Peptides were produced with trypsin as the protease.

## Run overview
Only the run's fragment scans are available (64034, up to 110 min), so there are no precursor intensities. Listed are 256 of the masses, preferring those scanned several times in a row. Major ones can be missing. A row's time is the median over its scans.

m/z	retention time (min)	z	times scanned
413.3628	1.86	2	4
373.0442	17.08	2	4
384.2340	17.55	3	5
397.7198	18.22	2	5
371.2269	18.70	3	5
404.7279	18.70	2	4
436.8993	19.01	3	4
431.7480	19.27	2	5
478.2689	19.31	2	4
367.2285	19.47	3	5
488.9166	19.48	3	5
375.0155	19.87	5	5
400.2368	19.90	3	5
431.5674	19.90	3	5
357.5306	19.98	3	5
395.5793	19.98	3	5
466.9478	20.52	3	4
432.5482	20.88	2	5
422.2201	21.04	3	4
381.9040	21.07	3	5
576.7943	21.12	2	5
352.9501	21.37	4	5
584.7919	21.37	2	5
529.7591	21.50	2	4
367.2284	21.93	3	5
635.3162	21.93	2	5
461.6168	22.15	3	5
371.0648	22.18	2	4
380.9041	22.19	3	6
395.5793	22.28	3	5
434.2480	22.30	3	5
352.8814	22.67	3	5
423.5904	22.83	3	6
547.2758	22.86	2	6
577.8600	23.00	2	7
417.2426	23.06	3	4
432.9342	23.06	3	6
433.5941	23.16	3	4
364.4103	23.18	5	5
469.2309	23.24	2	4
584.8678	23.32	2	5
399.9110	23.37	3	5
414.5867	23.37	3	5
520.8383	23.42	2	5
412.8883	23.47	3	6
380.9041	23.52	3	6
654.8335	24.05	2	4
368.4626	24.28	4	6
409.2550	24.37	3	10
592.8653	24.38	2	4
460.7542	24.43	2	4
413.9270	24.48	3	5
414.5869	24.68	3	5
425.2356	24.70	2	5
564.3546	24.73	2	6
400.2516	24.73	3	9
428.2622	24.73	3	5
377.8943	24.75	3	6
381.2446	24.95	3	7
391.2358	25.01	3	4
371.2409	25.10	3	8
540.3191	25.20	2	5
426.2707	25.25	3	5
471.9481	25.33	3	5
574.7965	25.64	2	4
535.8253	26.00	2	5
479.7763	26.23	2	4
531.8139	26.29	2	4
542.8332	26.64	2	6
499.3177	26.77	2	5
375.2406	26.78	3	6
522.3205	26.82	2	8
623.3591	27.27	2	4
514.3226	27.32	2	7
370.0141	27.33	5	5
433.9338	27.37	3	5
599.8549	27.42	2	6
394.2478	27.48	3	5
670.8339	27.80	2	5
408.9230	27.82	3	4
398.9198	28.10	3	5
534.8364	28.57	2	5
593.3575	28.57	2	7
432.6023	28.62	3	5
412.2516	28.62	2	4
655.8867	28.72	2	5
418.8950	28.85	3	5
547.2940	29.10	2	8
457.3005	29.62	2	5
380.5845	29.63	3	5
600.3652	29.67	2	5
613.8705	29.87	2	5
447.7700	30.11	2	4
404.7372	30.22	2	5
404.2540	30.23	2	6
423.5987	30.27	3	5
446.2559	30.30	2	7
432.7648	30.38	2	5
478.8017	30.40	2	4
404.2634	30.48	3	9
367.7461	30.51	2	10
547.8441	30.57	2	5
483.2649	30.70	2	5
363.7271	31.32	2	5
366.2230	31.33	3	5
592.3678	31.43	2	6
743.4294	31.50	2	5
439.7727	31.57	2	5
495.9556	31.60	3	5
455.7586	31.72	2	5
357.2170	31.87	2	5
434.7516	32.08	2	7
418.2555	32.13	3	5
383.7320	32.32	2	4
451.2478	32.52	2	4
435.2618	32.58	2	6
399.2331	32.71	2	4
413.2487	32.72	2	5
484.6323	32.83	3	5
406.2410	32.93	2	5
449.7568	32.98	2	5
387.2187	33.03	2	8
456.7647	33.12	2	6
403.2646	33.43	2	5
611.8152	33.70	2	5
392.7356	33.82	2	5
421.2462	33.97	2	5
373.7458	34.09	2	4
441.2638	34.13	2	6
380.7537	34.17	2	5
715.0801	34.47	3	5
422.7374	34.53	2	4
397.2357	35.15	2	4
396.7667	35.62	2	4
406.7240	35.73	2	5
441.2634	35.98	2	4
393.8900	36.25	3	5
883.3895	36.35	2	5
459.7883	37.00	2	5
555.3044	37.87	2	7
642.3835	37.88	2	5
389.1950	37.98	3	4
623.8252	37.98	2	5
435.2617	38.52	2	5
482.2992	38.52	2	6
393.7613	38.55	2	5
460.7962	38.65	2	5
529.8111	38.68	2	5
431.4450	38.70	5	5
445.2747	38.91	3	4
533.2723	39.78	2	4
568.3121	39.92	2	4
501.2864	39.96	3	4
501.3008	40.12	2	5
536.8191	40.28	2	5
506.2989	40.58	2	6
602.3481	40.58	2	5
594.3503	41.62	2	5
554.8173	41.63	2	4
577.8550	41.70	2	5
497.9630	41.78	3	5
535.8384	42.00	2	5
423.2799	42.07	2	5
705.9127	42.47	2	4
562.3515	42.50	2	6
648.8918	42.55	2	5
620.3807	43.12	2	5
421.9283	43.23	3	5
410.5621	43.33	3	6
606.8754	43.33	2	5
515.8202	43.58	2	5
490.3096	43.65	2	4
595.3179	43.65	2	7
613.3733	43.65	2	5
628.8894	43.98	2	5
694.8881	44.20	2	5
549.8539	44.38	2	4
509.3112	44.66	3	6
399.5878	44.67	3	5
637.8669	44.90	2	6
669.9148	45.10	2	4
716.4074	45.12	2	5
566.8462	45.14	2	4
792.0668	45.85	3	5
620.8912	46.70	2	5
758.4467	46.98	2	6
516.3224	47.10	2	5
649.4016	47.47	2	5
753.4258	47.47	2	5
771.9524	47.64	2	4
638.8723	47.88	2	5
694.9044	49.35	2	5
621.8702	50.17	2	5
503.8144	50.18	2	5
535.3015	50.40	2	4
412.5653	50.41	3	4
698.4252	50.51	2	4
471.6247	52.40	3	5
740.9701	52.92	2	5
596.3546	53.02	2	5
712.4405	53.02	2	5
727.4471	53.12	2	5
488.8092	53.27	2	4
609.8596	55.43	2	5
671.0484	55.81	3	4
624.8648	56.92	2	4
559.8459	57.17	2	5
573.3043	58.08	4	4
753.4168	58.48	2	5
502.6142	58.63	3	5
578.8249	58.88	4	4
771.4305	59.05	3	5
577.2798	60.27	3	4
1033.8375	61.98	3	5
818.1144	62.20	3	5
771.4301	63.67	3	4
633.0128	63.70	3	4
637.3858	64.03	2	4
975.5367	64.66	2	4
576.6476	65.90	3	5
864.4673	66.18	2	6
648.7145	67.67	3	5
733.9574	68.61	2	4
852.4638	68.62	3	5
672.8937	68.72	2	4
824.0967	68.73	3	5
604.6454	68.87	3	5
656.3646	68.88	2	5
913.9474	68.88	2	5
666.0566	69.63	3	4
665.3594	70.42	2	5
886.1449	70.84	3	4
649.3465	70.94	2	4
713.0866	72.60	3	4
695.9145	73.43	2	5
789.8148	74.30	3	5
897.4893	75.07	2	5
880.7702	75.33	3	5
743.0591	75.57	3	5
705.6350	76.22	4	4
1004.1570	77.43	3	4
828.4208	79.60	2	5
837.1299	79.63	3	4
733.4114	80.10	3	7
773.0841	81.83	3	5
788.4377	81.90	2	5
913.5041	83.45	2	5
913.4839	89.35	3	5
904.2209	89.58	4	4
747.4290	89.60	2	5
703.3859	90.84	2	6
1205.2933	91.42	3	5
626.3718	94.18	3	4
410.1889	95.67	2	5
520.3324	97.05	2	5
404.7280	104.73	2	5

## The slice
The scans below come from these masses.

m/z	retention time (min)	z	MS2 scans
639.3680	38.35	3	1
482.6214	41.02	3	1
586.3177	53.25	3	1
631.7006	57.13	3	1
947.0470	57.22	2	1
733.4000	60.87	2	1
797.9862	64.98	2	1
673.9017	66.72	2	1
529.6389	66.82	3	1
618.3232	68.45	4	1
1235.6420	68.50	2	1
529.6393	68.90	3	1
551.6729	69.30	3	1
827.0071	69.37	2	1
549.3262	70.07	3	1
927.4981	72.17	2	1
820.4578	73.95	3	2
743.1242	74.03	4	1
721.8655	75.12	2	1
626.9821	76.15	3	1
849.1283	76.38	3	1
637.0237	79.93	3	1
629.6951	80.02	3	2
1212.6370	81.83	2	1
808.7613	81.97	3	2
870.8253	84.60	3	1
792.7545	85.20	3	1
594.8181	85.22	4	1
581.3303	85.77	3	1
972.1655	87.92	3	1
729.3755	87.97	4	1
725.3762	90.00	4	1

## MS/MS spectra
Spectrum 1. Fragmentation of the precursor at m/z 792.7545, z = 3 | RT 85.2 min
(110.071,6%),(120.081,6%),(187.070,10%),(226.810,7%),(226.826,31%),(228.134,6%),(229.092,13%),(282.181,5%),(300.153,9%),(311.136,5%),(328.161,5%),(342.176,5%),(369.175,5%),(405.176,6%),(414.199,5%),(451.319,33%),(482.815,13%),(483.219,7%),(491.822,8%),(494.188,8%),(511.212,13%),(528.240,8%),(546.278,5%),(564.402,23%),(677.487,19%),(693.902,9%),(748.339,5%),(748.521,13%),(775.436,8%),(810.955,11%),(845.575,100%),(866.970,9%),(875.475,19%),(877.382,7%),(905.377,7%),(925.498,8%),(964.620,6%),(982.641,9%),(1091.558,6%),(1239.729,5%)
Call: DAINNVEAYFEQHPALLK[TMTpro]
P(correct): 99%
Identified fragments:
110.071,H immonium
120.081,F immonium
187.070,b2
228.134,int. IN
229.092,int. NN
282.181,int. PAL
300.153,b3
311.136,int. YF
328.161,int. NNV
342.176,int. INN
405.176,int. FEQ
414.199,b4
451.319,y1
491.822,y6++
511.212,b5-NH3
528.240,b5
564.402,y2
677.487,y3
693.902,y9++
748.521,y4
775.436,y10++
810.955,y11++
845.575,y5
866.970,y12-NH3++
875.475,y12++
982.641,y6
1239.729,y8

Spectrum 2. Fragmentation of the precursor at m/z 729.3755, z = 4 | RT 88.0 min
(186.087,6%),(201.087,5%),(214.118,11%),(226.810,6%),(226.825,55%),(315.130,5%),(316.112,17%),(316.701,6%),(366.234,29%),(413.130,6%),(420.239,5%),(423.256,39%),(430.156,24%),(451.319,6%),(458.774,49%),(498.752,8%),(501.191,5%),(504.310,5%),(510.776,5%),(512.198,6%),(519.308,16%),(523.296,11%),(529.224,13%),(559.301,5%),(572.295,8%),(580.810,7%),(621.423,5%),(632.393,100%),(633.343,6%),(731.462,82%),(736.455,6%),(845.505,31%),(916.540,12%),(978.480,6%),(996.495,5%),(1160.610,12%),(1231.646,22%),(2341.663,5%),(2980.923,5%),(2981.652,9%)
Call: [TMTpro]-AQEFDTILSDIEMPHM[Oxidation]N[Deamidated]GLK[TMTpro]
P(correct): 85%
Other possibilities: something unlisted (prob. 15%)
Identified fragments:
451.319,y1
504.310,b2
510.776,y6++
559.301,y7++
621.423,y3
633.343,b3
736.455,y4
978.480,b6-H2O
996.495,b6

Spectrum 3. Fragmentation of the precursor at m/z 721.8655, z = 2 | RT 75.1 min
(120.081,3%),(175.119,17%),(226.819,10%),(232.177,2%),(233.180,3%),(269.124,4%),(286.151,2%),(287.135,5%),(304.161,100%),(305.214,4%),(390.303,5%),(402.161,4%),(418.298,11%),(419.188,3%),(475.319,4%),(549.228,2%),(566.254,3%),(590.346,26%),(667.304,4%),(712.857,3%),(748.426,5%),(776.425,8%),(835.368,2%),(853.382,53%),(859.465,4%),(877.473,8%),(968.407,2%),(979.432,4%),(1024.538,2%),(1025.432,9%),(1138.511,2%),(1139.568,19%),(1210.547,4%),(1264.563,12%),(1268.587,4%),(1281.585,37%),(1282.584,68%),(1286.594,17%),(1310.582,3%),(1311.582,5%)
Call: [TMTpro]-LGDWTFDER
P(correct): 99%
Identified fragments:
120.081,F immonium
175.119,y1
286.151,y2-H2O
287.135,y2-NH3
304.161,y2
305.214,intact tag
390.303,a1
402.161,y3-NH3
418.298,b1
419.188,y3
475.319,b2
549.228,y4-NH3
566.254,y4
590.346,b3
667.304,y5
712.857,precursor-H2O++
748.426,a4
776.425,b4
835.368,y6-H2O
853.382,y6
859.465,b5-H2O
877.473,b5
968.407,y7
1024.538,b6
1025.432,y8
1139.568,b7

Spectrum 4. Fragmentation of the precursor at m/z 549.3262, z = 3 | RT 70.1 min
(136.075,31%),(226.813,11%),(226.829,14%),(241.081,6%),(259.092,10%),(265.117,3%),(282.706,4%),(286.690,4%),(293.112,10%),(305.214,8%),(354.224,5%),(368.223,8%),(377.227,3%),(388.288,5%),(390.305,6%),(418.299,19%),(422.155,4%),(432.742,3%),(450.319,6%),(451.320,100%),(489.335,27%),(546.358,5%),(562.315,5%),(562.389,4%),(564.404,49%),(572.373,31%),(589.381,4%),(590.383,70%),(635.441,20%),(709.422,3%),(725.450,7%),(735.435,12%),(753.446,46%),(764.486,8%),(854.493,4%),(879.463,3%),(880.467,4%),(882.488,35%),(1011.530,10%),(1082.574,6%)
Call: [TMTpro]-IATYEEALK[TMTpro]
P(correct): 99%
Identified fragments:
136.075,Y immonium
241.081,int. EE-H2O
259.092,int. EE
265.117,int. TY
282.706,y2++
293.112,int. YE
305.214,intact tag
390.305,a1
418.299,b1
422.155,int. YEE
451.320,y1
489.335,b2
562.389,a3
564.404,y2
572.373,b3-H2O
590.383,b3
635.441,y3
725.450,a4
735.435,b4-H2O
753.446,b4
764.486,y4
854.493,a5
882.488,b5
1011.530,b6
1082.574,b7

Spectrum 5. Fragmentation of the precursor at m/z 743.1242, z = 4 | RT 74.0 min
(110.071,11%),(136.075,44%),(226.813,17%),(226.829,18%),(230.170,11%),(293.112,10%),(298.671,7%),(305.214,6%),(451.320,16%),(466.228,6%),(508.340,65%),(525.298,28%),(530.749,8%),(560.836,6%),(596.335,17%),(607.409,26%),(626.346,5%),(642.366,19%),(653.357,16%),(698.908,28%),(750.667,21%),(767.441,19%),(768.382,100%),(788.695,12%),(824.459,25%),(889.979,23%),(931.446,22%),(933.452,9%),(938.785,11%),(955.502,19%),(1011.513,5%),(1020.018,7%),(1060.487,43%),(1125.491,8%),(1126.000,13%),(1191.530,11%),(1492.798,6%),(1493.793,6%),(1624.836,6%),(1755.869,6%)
Call: [TMTpro]-GYAGDYEMMNHLYRDELVGK[TMTpro]
P(correct): 99%
Identified fragments:
110.071,H immonium
136.075,Y immonium
293.112,int. YE
305.214,intact tag
451.320,y1
508.340,y2
525.298,b2
560.836,y7++
596.335,b3
607.409,y3
642.366,y8++
653.357,b4
698.908,y9++
750.667,b16+++
767.441,y10++
768.382,b5
824.459,y11++
889.979,y12++
931.446,b6
955.502,y13++
1011.513,y14-NH3++
1020.018,y14++
1060.487,b7
1125.491,b16++
1126.000,b16++ isotope
1191.530,b8

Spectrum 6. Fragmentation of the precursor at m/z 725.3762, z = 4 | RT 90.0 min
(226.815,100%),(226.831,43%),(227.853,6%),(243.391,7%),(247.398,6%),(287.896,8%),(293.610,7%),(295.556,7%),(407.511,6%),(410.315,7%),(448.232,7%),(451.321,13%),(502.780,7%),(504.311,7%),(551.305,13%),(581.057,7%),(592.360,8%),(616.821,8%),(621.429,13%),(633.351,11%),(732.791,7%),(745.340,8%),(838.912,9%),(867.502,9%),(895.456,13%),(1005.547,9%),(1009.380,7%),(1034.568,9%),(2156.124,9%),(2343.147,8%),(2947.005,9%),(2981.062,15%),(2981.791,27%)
Against scan 2, this peptide measures about 16.00 Da lighter. The peaks in common include that scan's b2, b3, y1 and y3. Shifted by that mass, divided by the ion's charge: scan 2's y6++ to 502.780, y7++ to 551.305.
Call: [TMTpro]-AQEFDTILSDIEMPHMN[Deamidated]GLK[TMTpro]
P(correct): 98%
Identified fragments:
451.321,y1
502.780,y6++
504.311,b2
551.305,y7++
616.821,y8++
621.429,y3
633.351,b3
838.912,y12++
867.502,y5
895.456,b5

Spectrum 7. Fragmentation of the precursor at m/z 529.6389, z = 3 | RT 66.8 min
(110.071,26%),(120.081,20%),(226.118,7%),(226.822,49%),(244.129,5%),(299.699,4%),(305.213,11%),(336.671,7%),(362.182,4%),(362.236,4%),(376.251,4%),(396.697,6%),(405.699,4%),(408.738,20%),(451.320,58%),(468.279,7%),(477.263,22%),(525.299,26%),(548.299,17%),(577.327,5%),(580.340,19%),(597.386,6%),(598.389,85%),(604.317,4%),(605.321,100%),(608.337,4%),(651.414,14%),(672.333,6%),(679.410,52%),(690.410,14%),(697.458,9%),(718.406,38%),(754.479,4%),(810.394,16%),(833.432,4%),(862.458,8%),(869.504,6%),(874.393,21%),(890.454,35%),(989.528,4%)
Call: [TMTpro]-GDAGLN[Deamidated]GVFK[TMTpro]
P(correct): 99%
Identified fragments:
120.081,F immonium
299.699,y2++
305.213,intact tag
362.236,b1
451.320,y1
477.263,b2
548.299,b3
577.327,a4
598.389,y2
605.321,b4
690.410,a5
697.458,y3
718.406,b5
754.479,y4
833.432,b6
862.458,a7
869.504,y5
890.454,b7
989.528,b8

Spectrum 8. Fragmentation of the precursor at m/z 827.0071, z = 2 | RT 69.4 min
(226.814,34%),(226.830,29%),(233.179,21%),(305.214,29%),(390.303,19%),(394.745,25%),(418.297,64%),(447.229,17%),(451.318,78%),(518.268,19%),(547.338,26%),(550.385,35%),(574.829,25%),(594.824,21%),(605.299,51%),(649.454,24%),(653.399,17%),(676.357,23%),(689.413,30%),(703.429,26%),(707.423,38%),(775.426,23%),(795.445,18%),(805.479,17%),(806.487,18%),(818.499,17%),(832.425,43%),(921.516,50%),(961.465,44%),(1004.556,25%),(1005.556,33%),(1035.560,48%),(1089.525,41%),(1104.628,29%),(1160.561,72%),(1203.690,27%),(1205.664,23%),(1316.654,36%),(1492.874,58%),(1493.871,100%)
Call: [TMTpro]-LEGVTAEVVK[TMTpro]
P(correct): 99%
Identified fragments:
305.214,intact tag
390.303,a1
418.297,b1
451.318,y1
547.338,b2
550.385,y2
649.454,y3
703.429,b4
818.499,precursor-NH3++
1004.556,b7

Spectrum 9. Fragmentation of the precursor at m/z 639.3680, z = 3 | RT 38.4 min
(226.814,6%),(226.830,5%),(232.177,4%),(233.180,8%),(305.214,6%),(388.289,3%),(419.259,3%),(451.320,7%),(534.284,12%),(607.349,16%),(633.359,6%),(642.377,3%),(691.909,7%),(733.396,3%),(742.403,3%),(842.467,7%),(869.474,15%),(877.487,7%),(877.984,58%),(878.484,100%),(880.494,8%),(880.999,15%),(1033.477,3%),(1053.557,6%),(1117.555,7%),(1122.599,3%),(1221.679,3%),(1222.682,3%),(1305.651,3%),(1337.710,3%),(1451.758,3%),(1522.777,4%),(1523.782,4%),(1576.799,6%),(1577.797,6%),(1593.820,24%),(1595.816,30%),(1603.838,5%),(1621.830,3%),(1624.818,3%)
Call: [TMTpro]-NDVSD[Dehydrated]SEK[TMTpro]K[TMTpro]
P(correct): 10%
Other possibilities: [TMTpro]-NDVS[Dehydrated]DSEK[TMTpro]K[TMTpro] (prob. 10%); [TMTpro]-NDVSDS[Dehydrated]EK[TMTpro]K[TMTpro] (prob. 10%); [TMTpro]-NDVSDSE[Dehydrated]K[TMTpro]K[TMTpro] (prob. 5%); something unlisted (prob. 65%)
The doubt is over which residue is modified.
Identified fragments (best match):
305.214,intact tag
419.259,b1
451.320,y1
534.284,b2
633.359,b3
642.377,y6++
691.909,y7++
733.396,b8++
1033.477,b7

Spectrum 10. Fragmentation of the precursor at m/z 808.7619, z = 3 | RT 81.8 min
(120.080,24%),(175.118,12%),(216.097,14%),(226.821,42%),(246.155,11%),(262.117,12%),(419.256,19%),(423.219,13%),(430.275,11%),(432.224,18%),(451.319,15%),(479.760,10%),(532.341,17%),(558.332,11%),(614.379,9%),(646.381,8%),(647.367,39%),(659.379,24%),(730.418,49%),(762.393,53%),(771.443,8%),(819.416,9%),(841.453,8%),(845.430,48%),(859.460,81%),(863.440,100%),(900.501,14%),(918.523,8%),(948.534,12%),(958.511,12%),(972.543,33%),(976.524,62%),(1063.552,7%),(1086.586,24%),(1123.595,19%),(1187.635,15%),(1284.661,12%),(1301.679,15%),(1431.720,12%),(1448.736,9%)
Call: [TMTpro]-NLDDTIFNTNIEATQAIAR
P(correct): 99%
Identified fragments:
120.080,F immonium
175.118,y1
216.097,int. NT
246.155,y2
262.117,int. FN
419.256,b1
430.275,y4
532.341,b2
558.332,y5
647.367,b3
659.379,y6
730.418,y7
762.393,b4
841.453,y8-H2O
845.430,b5-H2O
859.460,y8
863.440,b5
948.534,a6
958.511,b6-H2O
972.543,y9
976.524,b6
1086.586,y10
1123.595,b7
1187.635,y11
1284.661,y12-NH3
1301.679,y12
1431.720,y13-NH3
1448.736,y13

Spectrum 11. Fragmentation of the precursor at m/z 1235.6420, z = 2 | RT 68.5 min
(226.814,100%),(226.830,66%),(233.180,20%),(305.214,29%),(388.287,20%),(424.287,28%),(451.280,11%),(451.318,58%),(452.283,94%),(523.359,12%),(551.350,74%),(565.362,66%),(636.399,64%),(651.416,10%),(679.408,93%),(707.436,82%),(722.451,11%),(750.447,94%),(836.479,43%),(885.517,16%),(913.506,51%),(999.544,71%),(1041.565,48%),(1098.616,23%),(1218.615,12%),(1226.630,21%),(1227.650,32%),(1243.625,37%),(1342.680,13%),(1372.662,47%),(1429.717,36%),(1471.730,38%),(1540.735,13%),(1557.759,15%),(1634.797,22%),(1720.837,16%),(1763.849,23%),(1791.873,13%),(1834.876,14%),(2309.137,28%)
Call: [TMTpro]-FVQAYQSDEVYEAANK[TMTpro]
P(correct): 99%
Identified fragments:
305.214,intact tag
424.287,a1
451.318,y1
452.283,b1
523.359,a2
551.350,b2
565.362,y2
636.399,y3
651.416,a3
679.408,b3
707.436,y4
722.451,a4
750.447,b4
836.479,y5
885.517,a5
913.506,b5
999.544,y6
1041.565,b6
1098.616,y7
1226.630,precursor-H2O++
1227.650,y8
1243.625,b8
1342.680,y9
1372.662,b9
1429.717,y10
1471.730,b10
1540.735,y11-NH3
1557.759,y11
1634.797,b11
1720.837,y12
1763.849,b12
1791.873,y13
1834.876,b13

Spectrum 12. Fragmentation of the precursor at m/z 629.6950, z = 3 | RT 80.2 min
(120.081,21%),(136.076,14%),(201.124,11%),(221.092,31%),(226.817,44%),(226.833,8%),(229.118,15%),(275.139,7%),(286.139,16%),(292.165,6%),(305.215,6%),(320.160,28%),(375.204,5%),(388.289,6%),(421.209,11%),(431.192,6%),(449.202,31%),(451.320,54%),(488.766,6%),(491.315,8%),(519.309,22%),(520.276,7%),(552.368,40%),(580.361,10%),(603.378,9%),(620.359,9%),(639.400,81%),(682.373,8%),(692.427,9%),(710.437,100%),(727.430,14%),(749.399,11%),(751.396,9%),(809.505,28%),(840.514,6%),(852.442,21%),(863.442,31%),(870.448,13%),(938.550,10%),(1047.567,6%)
Call: [TMTpro]-SVEENLALFEK[TMTpro]
P(correct): 99%
Identified fragments:
120.081,F immonium
305.215,intact tag
451.320,y1
491.315,b2
580.361,y2
620.359,b3
727.430,y3
749.399,b4
840.514,y4
863.442,b5
1047.567,b7

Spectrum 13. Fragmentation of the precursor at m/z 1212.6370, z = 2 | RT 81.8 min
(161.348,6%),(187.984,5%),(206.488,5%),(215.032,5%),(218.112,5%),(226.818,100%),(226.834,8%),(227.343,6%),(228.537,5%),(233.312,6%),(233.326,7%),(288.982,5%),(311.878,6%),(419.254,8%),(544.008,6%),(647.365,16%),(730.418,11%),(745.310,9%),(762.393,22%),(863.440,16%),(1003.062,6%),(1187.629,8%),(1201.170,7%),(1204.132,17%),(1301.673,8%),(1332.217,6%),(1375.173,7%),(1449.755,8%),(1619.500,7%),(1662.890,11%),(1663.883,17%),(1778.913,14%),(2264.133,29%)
The same neutral mass as scan 10, at another charge and at about the same time. Recurring here: that scan's b1, b3, b4, b5, y7, y11 and y12.
Call: [TMTpro]-NLDDTIFNTNIEATQAIAR
P(correct): 90%
Identified fragments:
419.254,b1
647.365,b3
730.418,y7
762.393,b4
863.440,b5
1187.629,y11
1204.132,precursor-NH3++
1301.673,y12
1662.890,y15
1663.883,y15 isotope

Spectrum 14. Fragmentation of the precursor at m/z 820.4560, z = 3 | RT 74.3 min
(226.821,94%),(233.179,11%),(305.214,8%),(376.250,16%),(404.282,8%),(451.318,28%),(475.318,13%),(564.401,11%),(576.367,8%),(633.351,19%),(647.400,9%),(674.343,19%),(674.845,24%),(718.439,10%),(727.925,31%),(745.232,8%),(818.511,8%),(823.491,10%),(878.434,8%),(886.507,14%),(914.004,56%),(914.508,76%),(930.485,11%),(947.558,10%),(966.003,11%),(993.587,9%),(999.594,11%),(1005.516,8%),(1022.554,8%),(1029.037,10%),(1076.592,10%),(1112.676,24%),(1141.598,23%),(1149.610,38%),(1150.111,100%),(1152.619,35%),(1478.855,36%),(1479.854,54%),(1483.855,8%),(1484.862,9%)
Call: [TMTpro]-VNDGISDRADLLSAQALVAAR
P(correct): 90%
Identified fragments:
305.214,intact tag
404.282,b1
633.351,b3
674.343,b10++
674.845,b10++ isotope
727.925,y14++
886.507,y9
914.004,y18++
914.508,y18++ isotope
930.485,b15++
966.003,b16++
999.594,y10
1005.516,b7
1022.554,b17++
1112.676,y11

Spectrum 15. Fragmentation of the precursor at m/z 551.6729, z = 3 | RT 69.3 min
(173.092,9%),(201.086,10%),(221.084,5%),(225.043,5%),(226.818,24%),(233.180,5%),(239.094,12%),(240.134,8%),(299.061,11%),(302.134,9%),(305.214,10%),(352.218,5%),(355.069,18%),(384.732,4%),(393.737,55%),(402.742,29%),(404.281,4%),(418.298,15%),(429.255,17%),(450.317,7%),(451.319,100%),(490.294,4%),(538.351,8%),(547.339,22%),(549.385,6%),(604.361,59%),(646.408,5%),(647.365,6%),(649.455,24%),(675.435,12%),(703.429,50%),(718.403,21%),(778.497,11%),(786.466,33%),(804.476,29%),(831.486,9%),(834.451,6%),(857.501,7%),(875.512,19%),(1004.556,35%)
The same neutral mass as scan 8, in a different charge state and at about the same time. Recurring here: scan 8's b1, b2, b4, b7, y1 and y3.
Call: [TMTpro]-LEGVTAEVVK[TMTpro]
P(correct): 99%
Identified fragments:
173.092,int. TA
201.086,int. AE
302.134,int. TAE
305.214,intact tag
418.298,b1
451.319,y1
547.339,b2
604.361,b3
649.455,y3
675.435,a4
703.429,b4
778.497,y4
786.466,b5-H2O
804.476,b5
857.501,b6-H2O
875.512,b6
1004.556,b7

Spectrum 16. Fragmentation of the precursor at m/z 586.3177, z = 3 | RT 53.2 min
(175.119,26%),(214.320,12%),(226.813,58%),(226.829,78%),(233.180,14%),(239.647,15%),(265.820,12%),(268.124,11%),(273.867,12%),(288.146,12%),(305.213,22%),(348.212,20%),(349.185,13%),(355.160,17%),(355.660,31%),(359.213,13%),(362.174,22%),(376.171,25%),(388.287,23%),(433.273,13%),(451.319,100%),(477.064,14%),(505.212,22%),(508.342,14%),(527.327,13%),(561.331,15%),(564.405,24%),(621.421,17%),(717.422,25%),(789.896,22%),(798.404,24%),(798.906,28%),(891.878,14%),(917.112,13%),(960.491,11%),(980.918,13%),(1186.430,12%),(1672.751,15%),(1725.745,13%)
Call: no reliable match

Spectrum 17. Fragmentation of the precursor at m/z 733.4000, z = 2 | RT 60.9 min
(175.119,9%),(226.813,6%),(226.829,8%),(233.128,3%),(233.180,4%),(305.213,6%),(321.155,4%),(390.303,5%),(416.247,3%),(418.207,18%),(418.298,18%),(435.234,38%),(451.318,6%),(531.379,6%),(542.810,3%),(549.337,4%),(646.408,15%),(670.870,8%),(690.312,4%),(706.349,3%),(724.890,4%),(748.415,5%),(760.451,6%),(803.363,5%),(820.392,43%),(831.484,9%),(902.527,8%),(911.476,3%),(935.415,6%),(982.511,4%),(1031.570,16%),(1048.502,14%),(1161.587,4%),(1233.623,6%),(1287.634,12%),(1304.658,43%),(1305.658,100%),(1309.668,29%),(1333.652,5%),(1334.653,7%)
Call: [TMTpro]-LLDNAAEPYR
P(correct): 99%
Identified fragments:
175.119,y1
305.213,intact tag
321.155,y2-NH3
390.303,a1
418.207,y3-NH3
418.298,b1
435.234,y3
531.379,b2
646.408,b3
706.349,y6
724.890,precursor-NH3++
760.451,b4
803.363,y7-NH3
820.392,y7
831.484,b5
902.527,b6
935.415,y8
1031.570,b7
1048.502,y9

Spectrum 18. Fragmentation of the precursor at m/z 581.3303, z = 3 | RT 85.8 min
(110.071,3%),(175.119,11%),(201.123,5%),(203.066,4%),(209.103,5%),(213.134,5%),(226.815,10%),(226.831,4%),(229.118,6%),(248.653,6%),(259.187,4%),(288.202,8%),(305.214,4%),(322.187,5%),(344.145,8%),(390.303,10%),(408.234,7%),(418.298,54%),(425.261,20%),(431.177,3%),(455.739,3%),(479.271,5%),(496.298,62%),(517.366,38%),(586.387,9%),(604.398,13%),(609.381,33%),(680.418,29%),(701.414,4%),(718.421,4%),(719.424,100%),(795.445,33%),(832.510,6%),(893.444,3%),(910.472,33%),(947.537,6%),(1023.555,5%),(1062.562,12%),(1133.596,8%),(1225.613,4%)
Call: [TMTpro]-IVSDLDDAIAHIR
P(correct): 99%
Identified fragments:
110.071,H immonium
175.119,y1
201.123,int. DL-CO
203.066,int. SD
209.103,int. AH
213.134,y3++
229.118,int. DL
248.653,y4++
288.202,y2
305.214,intact tag
322.187,int. IAH
344.145,int. DLD
390.303,a1
408.234,y3-NH3
418.298,b1
425.261,y3
431.177,int. SDLD
455.739,y8++
479.271,y4-NH3
496.298,y4
517.366,b2
586.387,b3-H2O
604.398,b3
609.381,y5
680.418,y6
701.414,b4-H2O
719.424,b4
795.445,y7
832.510,b5
893.444,y8-NH3
910.472,y8
947.537,b6
1023.555,y9
1062.562,b7
1133.596,b8
1225.613,y11

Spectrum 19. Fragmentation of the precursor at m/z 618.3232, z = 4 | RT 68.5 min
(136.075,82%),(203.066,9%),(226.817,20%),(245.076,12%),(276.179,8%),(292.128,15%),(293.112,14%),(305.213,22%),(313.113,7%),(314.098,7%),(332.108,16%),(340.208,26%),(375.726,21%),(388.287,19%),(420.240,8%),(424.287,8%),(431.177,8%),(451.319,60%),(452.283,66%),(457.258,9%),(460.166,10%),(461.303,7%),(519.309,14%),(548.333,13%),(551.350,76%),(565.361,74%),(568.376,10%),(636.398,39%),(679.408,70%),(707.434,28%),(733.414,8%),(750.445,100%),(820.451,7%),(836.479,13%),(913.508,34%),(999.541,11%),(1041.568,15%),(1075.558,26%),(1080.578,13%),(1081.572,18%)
The same neutral mass as scan 11, at another charge and at about the same time. Shared peaks include that scan's b5, b6, y1, y2, y3, y4, y5 and y6.
Call: [TMTpro]-FVQAYQSDEVYEAANK[TMTpro]
P(correct): 99%
Identified fragments:
136.075,Y immonium
203.066,int. SD
245.076,int. DE
292.128,int. YQ
293.112,int. YE
305.213,intact tag
314.098,int. SDE-H2O
332.108,int. SDE
424.287,a1
431.177,int. SDEV
451.319,y1
452.283,b1
460.166,int. QSDE
548.333,y2-NH3
551.350,b2
565.361,y2
636.398,y3
679.408,b3
707.434,y4
733.414,b4-NH3
750.445,b4
836.479,y5
913.508,b5
999.541,y6
1041.568,b6

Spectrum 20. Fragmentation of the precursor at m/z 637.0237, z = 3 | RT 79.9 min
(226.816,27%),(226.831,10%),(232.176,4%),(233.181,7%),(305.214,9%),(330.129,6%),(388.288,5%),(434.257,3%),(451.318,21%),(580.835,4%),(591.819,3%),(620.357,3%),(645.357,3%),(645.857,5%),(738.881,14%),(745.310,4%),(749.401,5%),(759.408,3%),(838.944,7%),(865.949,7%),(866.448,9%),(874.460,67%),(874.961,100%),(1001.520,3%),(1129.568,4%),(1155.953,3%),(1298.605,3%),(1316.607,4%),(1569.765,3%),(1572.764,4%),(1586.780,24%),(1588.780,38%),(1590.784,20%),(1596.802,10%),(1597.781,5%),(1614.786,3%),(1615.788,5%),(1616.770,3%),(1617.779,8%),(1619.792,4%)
Call: none found

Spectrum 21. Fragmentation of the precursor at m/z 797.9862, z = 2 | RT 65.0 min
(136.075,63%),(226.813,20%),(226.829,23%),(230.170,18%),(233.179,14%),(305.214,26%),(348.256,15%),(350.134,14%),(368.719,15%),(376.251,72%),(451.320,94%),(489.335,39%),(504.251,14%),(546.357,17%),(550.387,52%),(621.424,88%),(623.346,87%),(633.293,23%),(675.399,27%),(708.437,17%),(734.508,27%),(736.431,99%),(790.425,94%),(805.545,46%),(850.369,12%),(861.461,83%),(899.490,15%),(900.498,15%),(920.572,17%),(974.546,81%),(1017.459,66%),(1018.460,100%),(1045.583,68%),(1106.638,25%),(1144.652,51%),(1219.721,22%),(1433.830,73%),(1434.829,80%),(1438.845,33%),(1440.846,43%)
Call: [TMTpro]-ALGEDAIAVK[TMTpro]
P(correct): 99%
Identified fragments:
305.214,intact tag
348.256,a1
376.251,b1
451.320,y1
489.335,b2
546.357,b3
550.387,y2
621.424,y3
675.399,b4
734.508,y4
790.425,b5
805.545,y5
861.461,b6
920.572,y6
974.546,b7
1045.583,b8
1106.638,y8
1144.652,b9
1219.721,y9
Likely also present: [TMTpro]-GFNIYADSTVPATDESQNR, charge 3, m/z 797.06; its peaks: y4 504.251, b3 623.346, y5 633.293, b4 736.431, b5 899.490, y9 1017.459

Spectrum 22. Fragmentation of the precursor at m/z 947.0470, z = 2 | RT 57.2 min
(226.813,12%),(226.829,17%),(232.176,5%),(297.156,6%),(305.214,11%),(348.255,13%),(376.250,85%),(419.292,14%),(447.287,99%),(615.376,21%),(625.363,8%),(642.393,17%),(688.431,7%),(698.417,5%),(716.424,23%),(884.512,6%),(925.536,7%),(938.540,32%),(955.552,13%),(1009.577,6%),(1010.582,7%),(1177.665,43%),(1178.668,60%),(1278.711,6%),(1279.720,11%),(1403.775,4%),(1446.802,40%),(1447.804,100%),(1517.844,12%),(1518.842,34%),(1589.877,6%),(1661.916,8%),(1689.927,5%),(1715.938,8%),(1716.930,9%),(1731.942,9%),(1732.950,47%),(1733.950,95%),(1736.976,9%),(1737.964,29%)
Call: [TMTpro]-AAPATPAAPAQPGLLSR
P(correct): 99%
Identified fragments:
297.156,int. PAQ
305.214,intact tag
348.255,a1
376.250,b1
419.292,a2
447.287,b2
615.376,b4
625.363,y6-NH3
642.393,y6
688.431,a5
698.417,b5-H2O
716.424,b5
884.512,b7
938.540,y9
955.552,b8
1009.577,y10
1010.582,y10 isotope
1177.665,y12
1178.668,y12 isotope
1278.711,y13
1446.802,y15
1517.844,y16
1518.842,b14

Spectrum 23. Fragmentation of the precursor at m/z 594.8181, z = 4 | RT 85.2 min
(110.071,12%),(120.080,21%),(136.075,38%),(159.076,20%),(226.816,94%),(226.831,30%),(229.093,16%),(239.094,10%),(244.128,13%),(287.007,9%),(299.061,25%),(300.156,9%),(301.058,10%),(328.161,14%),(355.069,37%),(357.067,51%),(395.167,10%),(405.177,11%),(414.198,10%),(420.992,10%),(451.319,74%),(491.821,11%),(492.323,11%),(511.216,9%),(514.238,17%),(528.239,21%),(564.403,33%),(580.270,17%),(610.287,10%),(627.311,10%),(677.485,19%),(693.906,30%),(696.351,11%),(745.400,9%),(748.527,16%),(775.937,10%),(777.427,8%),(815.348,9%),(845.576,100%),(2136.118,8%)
The same neutral mass as scan 1, in a different charge state and at about the same time. Shared peaks include scan 1's b5, y1, y2, y3, y4, y5, y6++ and y9++.
Call: DAINNVEAYFEQHPALLK[TMTpro]
P(correct): 99%
Identified fragments:
110.071,H immonium
120.080,F immonium
136.075,Y immonium
159.076,a2
229.093,int. NN
300.156,b3
328.161,int. NNV
395.167,int. EQH
405.177,int. FEQ
414.198,b4
451.319,y1
491.821,y6++
492.323,y6++ isotope
511.216,b5-NH3
528.239,b5
564.403,y2
610.287,b6-NH3
627.311,b6
677.485,y3
693.906,y9++
748.527,y4
845.576,y5

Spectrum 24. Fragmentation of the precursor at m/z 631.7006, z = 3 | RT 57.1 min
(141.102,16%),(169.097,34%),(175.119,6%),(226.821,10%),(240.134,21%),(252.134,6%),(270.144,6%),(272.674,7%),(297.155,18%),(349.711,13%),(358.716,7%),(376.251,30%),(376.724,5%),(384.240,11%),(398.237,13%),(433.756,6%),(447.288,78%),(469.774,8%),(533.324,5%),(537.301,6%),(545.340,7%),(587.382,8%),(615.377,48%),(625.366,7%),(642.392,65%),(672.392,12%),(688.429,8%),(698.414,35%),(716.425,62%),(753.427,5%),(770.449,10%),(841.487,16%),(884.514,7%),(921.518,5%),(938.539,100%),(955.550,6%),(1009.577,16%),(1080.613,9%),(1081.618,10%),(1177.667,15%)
The same neutral mass as scan 22, at another charge and at about the same time. Shared peaks include scan 22's b4, b5, b7, b8, y6, y9, y10 and y12.
Call: [TMTpro]-AAPATPAAPAQPGLLSR
P(correct): 99%
Identified fragments:
141.102,int. AP-CO
169.097,int. AP
175.119,y1
240.134,int. APA
252.134,int. PAT-H2O
270.144,int. PAT
297.155,int. PAQ
376.251,b1
376.724,y7-H2O++
447.288,b2
469.774,y9++
545.340,y5
587.382,a4
615.377,b4
625.366,y6-NH3
642.392,y6
688.429,a5
698.414,b5-H2O
716.425,b5
753.427,y7-NH3
770.449,y7
841.487,y8
884.514,b7
921.518,y9-NH3
938.539,y9
955.550,b8
1009.577,y10
1080.613,y11
1081.618,y11 isotope
1177.667,y12

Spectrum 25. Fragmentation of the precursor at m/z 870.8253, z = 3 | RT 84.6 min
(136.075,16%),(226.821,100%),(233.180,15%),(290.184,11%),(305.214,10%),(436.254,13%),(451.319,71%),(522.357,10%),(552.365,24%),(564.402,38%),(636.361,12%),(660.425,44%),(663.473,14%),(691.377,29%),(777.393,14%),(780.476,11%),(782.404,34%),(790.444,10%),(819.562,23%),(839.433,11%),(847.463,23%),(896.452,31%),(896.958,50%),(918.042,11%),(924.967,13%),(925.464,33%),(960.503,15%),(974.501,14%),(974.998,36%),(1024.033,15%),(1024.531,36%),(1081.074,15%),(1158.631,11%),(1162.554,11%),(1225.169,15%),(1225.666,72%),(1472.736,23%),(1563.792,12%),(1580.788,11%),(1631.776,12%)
Call: [TMTpro]-VEEDRPTLGFDIDGVVIK[TMTpro]
P(correct): 90%
Identified fragments:
305.214,intact tag
451.319,y1
564.402,y2
663.473,y3
777.393,b4
782.404,b11++
819.562,y5
896.452,b13++
896.958,b13++ isotope
924.967,b14++
974.501,b15++
1024.033,b16++
1024.531,b16++ isotope
1563.792,b11
Likely also present: [TMTpro]-MPSAVGYQPTLAEEMGVLQER, charge 3, m/z 870.78; its peaks: b4 691.377, b5 790.444, b6 847.463, y13 1472.736

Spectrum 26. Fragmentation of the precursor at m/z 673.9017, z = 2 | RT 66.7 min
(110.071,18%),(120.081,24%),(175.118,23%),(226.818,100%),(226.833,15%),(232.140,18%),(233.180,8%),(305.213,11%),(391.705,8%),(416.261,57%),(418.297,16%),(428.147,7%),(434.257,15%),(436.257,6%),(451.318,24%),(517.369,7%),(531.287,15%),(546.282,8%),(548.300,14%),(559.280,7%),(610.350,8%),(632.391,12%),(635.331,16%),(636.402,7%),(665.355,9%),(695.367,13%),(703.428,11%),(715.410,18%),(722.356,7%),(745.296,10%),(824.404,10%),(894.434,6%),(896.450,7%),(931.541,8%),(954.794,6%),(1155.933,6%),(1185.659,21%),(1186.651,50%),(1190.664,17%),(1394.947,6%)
Call: [TMTpro]-LVDAIN[Deamidated]QLR
P(correct): 99%
Identified fragments:
175.118,y1
305.213,intact tag
416.261,y3
418.297,b1
517.369,b2
531.287,y4
632.391,b3
703.428,b4
715.410,y6
931.541,b6

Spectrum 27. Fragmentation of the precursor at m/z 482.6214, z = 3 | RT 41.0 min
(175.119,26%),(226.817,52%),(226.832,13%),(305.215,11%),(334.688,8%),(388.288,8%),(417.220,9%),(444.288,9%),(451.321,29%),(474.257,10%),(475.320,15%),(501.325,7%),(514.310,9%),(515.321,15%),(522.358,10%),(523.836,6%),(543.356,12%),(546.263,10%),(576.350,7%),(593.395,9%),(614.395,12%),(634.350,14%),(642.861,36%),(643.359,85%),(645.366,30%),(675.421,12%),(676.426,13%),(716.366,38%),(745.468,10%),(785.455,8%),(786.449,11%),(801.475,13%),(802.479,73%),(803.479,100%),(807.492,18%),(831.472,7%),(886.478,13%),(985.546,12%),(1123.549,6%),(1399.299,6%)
Call: [TMTpro]-RVAVGLEQNR
P(correct): 99%
Identified fragments:
175.119,y1
305.215,intact tag
417.220,y3
515.321,b7++
543.356,b2-NH3
546.263,y4
614.395,b3-NH3
716.366,y6
886.478,y8
985.546,y9

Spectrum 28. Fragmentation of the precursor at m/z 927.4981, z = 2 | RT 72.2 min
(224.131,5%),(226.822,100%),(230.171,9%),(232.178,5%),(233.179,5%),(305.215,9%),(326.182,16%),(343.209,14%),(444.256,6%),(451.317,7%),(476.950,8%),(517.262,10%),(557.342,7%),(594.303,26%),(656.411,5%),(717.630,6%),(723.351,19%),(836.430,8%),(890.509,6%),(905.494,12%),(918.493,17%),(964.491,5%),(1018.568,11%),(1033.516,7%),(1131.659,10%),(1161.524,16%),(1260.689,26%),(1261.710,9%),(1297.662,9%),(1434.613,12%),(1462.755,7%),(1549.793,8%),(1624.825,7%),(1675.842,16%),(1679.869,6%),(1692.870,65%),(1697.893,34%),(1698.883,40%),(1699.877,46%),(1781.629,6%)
Call: [TMTpro]-SSDEIQSFVLTPAR
P(correct): 99%
Identified fragments:
305.215,intact tag
326.182,y3-NH3
343.209,y3
444.256,y4
557.342,y5
594.303,b3
656.411,y6
723.351,b4
836.430,b5
890.509,y8
918.493,precursor-H2O++
964.491,b6
1018.568,y9
1033.516,b7-H2O
1131.659,y10
1260.689,y11
1297.662,b9
1462.755,y13
1679.869,b13

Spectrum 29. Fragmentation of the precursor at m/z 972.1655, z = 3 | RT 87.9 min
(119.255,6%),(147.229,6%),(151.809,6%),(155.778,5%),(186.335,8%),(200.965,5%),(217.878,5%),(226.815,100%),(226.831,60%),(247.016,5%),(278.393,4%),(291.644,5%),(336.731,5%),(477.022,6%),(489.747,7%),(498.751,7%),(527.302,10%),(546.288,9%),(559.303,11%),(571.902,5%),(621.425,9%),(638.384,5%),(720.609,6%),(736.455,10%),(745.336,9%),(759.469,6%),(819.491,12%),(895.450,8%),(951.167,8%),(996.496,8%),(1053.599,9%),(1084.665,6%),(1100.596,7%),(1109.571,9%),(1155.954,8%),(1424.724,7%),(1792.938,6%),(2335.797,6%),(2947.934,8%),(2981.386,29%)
Same neutral mass as scan 2, at another charge and at about the same time. A modification may sit on another residue here, which would move the fragments between the two sites. Recurring here: that scan's b6, y3 and y4.
Call: [TMTpro]-AQEFDTILSDIEM[Oxidation]PHMN[Deamidated]GLK[TMTpro]
P(correct): 65%
Other possibilities: something unlisted (prob. 35%)
Identified fragments:
621.425,y3
736.455,y4
895.450,b5
996.496,b6
1109.571,b7
1424.724,b10

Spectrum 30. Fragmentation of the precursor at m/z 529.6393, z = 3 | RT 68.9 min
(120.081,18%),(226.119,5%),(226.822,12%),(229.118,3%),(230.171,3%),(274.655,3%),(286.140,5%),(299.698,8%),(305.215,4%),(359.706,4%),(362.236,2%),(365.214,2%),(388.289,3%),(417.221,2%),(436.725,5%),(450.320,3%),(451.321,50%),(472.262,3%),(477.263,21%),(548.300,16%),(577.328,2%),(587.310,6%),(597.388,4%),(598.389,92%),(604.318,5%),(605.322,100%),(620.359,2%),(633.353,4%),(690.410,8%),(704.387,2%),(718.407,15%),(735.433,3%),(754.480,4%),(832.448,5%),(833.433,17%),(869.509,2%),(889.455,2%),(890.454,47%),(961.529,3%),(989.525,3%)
The same precursor as scan 7, but 2 min later. Recurring here: scan 7's b6, b7, b8, y1, y2, y2++, y4 and y5.
Call: [TMTpro]-GDAGLN[Deamidated]GVFK[TMTpro]
P(correct): 99%
Identified fragments:
120.081,F immonium
229.118,int. LN[Deamidated]
286.140,int. GLN[Deamidated]
299.698,y2++
305.215,intact tag
362.236,b1
451.321,y1
477.263,b2
548.300,b3
577.328,a4
587.310,b4-H2O
598.389,y2
605.322,b4
690.410,a5
718.407,b5
754.480,y4
833.433,b6
869.509,y5
890.454,b7
961.529,a8
989.525,b8

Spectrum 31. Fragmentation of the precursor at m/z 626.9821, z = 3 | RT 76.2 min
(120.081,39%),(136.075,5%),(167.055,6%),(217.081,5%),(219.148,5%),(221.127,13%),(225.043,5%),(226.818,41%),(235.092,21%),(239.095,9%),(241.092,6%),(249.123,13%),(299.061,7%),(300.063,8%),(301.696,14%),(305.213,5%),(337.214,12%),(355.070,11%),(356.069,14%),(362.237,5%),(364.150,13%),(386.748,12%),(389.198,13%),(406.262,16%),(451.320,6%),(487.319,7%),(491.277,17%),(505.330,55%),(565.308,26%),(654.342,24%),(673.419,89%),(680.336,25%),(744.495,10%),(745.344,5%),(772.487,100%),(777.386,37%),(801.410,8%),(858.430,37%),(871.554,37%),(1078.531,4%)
Call: [TMTpro]-GEYFGPFPN[Deamidated]GYAVR
P(correct): 99%
Identified fragments:
120.081,F immonium
136.075,Y immonium
305.213,intact tag
362.237,b1
389.198,y7++
491.277,b2
565.308,y5
654.342,b3
680.336,y6
777.386,y7
801.410,b4
858.430,b5
1078.531,y10

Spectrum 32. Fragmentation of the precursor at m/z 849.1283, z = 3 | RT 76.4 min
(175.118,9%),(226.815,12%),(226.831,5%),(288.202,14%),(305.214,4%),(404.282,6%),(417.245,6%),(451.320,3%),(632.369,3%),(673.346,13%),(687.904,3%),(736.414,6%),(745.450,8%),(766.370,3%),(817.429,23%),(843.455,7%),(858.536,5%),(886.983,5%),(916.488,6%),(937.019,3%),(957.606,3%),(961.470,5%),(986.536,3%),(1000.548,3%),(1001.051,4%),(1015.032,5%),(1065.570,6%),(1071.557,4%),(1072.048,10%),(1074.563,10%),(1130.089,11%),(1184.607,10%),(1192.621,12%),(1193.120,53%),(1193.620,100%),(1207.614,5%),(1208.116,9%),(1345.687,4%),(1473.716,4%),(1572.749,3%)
Call: [TMTpro]-VNGGLLVQDRDLGMVGAEELR
P(correct): 99%
Identified fragments:
175.118,y1
288.202,y2
305.214,intact tag
404.282,b1
417.245,y3
632.369,b4
673.346,y12++
736.414,b11++
745.450,b5
843.455,precursor-NH3+++
858.536,b6
886.983,b14++
957.606,b7
961.470,y9
1000.548,b17++
1001.051,b17++ isotope
1071.557,y20++
1074.563,y10
1345.687,y12

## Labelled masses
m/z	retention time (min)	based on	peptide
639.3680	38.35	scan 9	[TMTpro]-NDVSD[Dehydrated]SEK[TMTpro]K[TMTpro] (only a guess)
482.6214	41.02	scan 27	[TMTpro]-RVAVGLEQNR
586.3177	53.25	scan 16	unknown
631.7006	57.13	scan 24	[TMTpro]-AAPATPAAPAQPGLLSR
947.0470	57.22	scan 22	[TMTpro]-AAPATPAAPAQPGLLSR
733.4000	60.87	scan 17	[TMTpro]-LLDNAAEPYR
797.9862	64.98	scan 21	[TMTpro]-ALGEDAIAVK[TMTpro]
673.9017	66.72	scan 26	[TMTpro]-LVDAIN[Deamidated]QLR
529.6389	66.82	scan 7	[TMTpro]-GDAGLN[Deamidated]GVFK[TMTpro]
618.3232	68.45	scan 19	[TMTpro]-FVQAYQSDEVYEAANK[TMTpro]
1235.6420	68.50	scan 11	[TMTpro]-FVQAYQSDEVYEAANK[TMTpro]
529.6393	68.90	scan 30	[TMTpro]-GDAGLN[Deamidated]GVFK[TMTpro]
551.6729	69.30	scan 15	[TMTpro]-LEGVTAEVVK[TMTpro]
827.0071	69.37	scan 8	[TMTpro]-LEGVTAEVVK[TMTpro]
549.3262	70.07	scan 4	[TMTpro]-IATYEEALK[TMTpro]
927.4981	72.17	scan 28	[TMTpro]-SSDEIQSFVLTPAR
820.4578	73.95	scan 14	[TMTpro]-VNDGISDRADLLSAQALVAAR
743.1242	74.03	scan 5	[TMTpro]-GYAGDYEMMNHLYRDELVGK[TMTpro]
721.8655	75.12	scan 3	[TMTpro]-LGDWTFDER
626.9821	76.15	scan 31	[TMTpro]-GEYFGPFPN[Deamidated]GYAVR
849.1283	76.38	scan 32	[TMTpro]-VNGGLLVQDRDLGMVGAEELR
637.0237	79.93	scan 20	unknown
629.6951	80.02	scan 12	[TMTpro]-SVEENLALFEK[TMTpro]
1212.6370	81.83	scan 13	[TMTpro]-NLDDTIFNTNIEATQAIAR
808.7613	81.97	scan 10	[TMTpro]-NLDDTIFNTNIEATQAIAR
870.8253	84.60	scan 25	[TMTpro]-VEEDRPTLGFDIDGVVIK[TMTpro]
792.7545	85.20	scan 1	DAINNVEAYFEQHPALLK[TMTpro]
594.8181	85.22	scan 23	DAINNVEAYFEQHPALLK[TMTpro]
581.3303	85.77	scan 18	[TMTpro]-IVSDLDDAIAHIR
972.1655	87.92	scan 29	[TMTpro]-AQEFDTILSDIEM[Oxidation]PHMN[Deamidated]GLK[TMTpro] (uncertain)
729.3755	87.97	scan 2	[TMTpro]-AQEFDTILSDIEMPHM[Oxidation]N[Deamidated]GLK[TMTpro]
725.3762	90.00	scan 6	[TMTpro]-AQEFDTILSDIEMPHMN[Deamidated]GLK[TMTpro]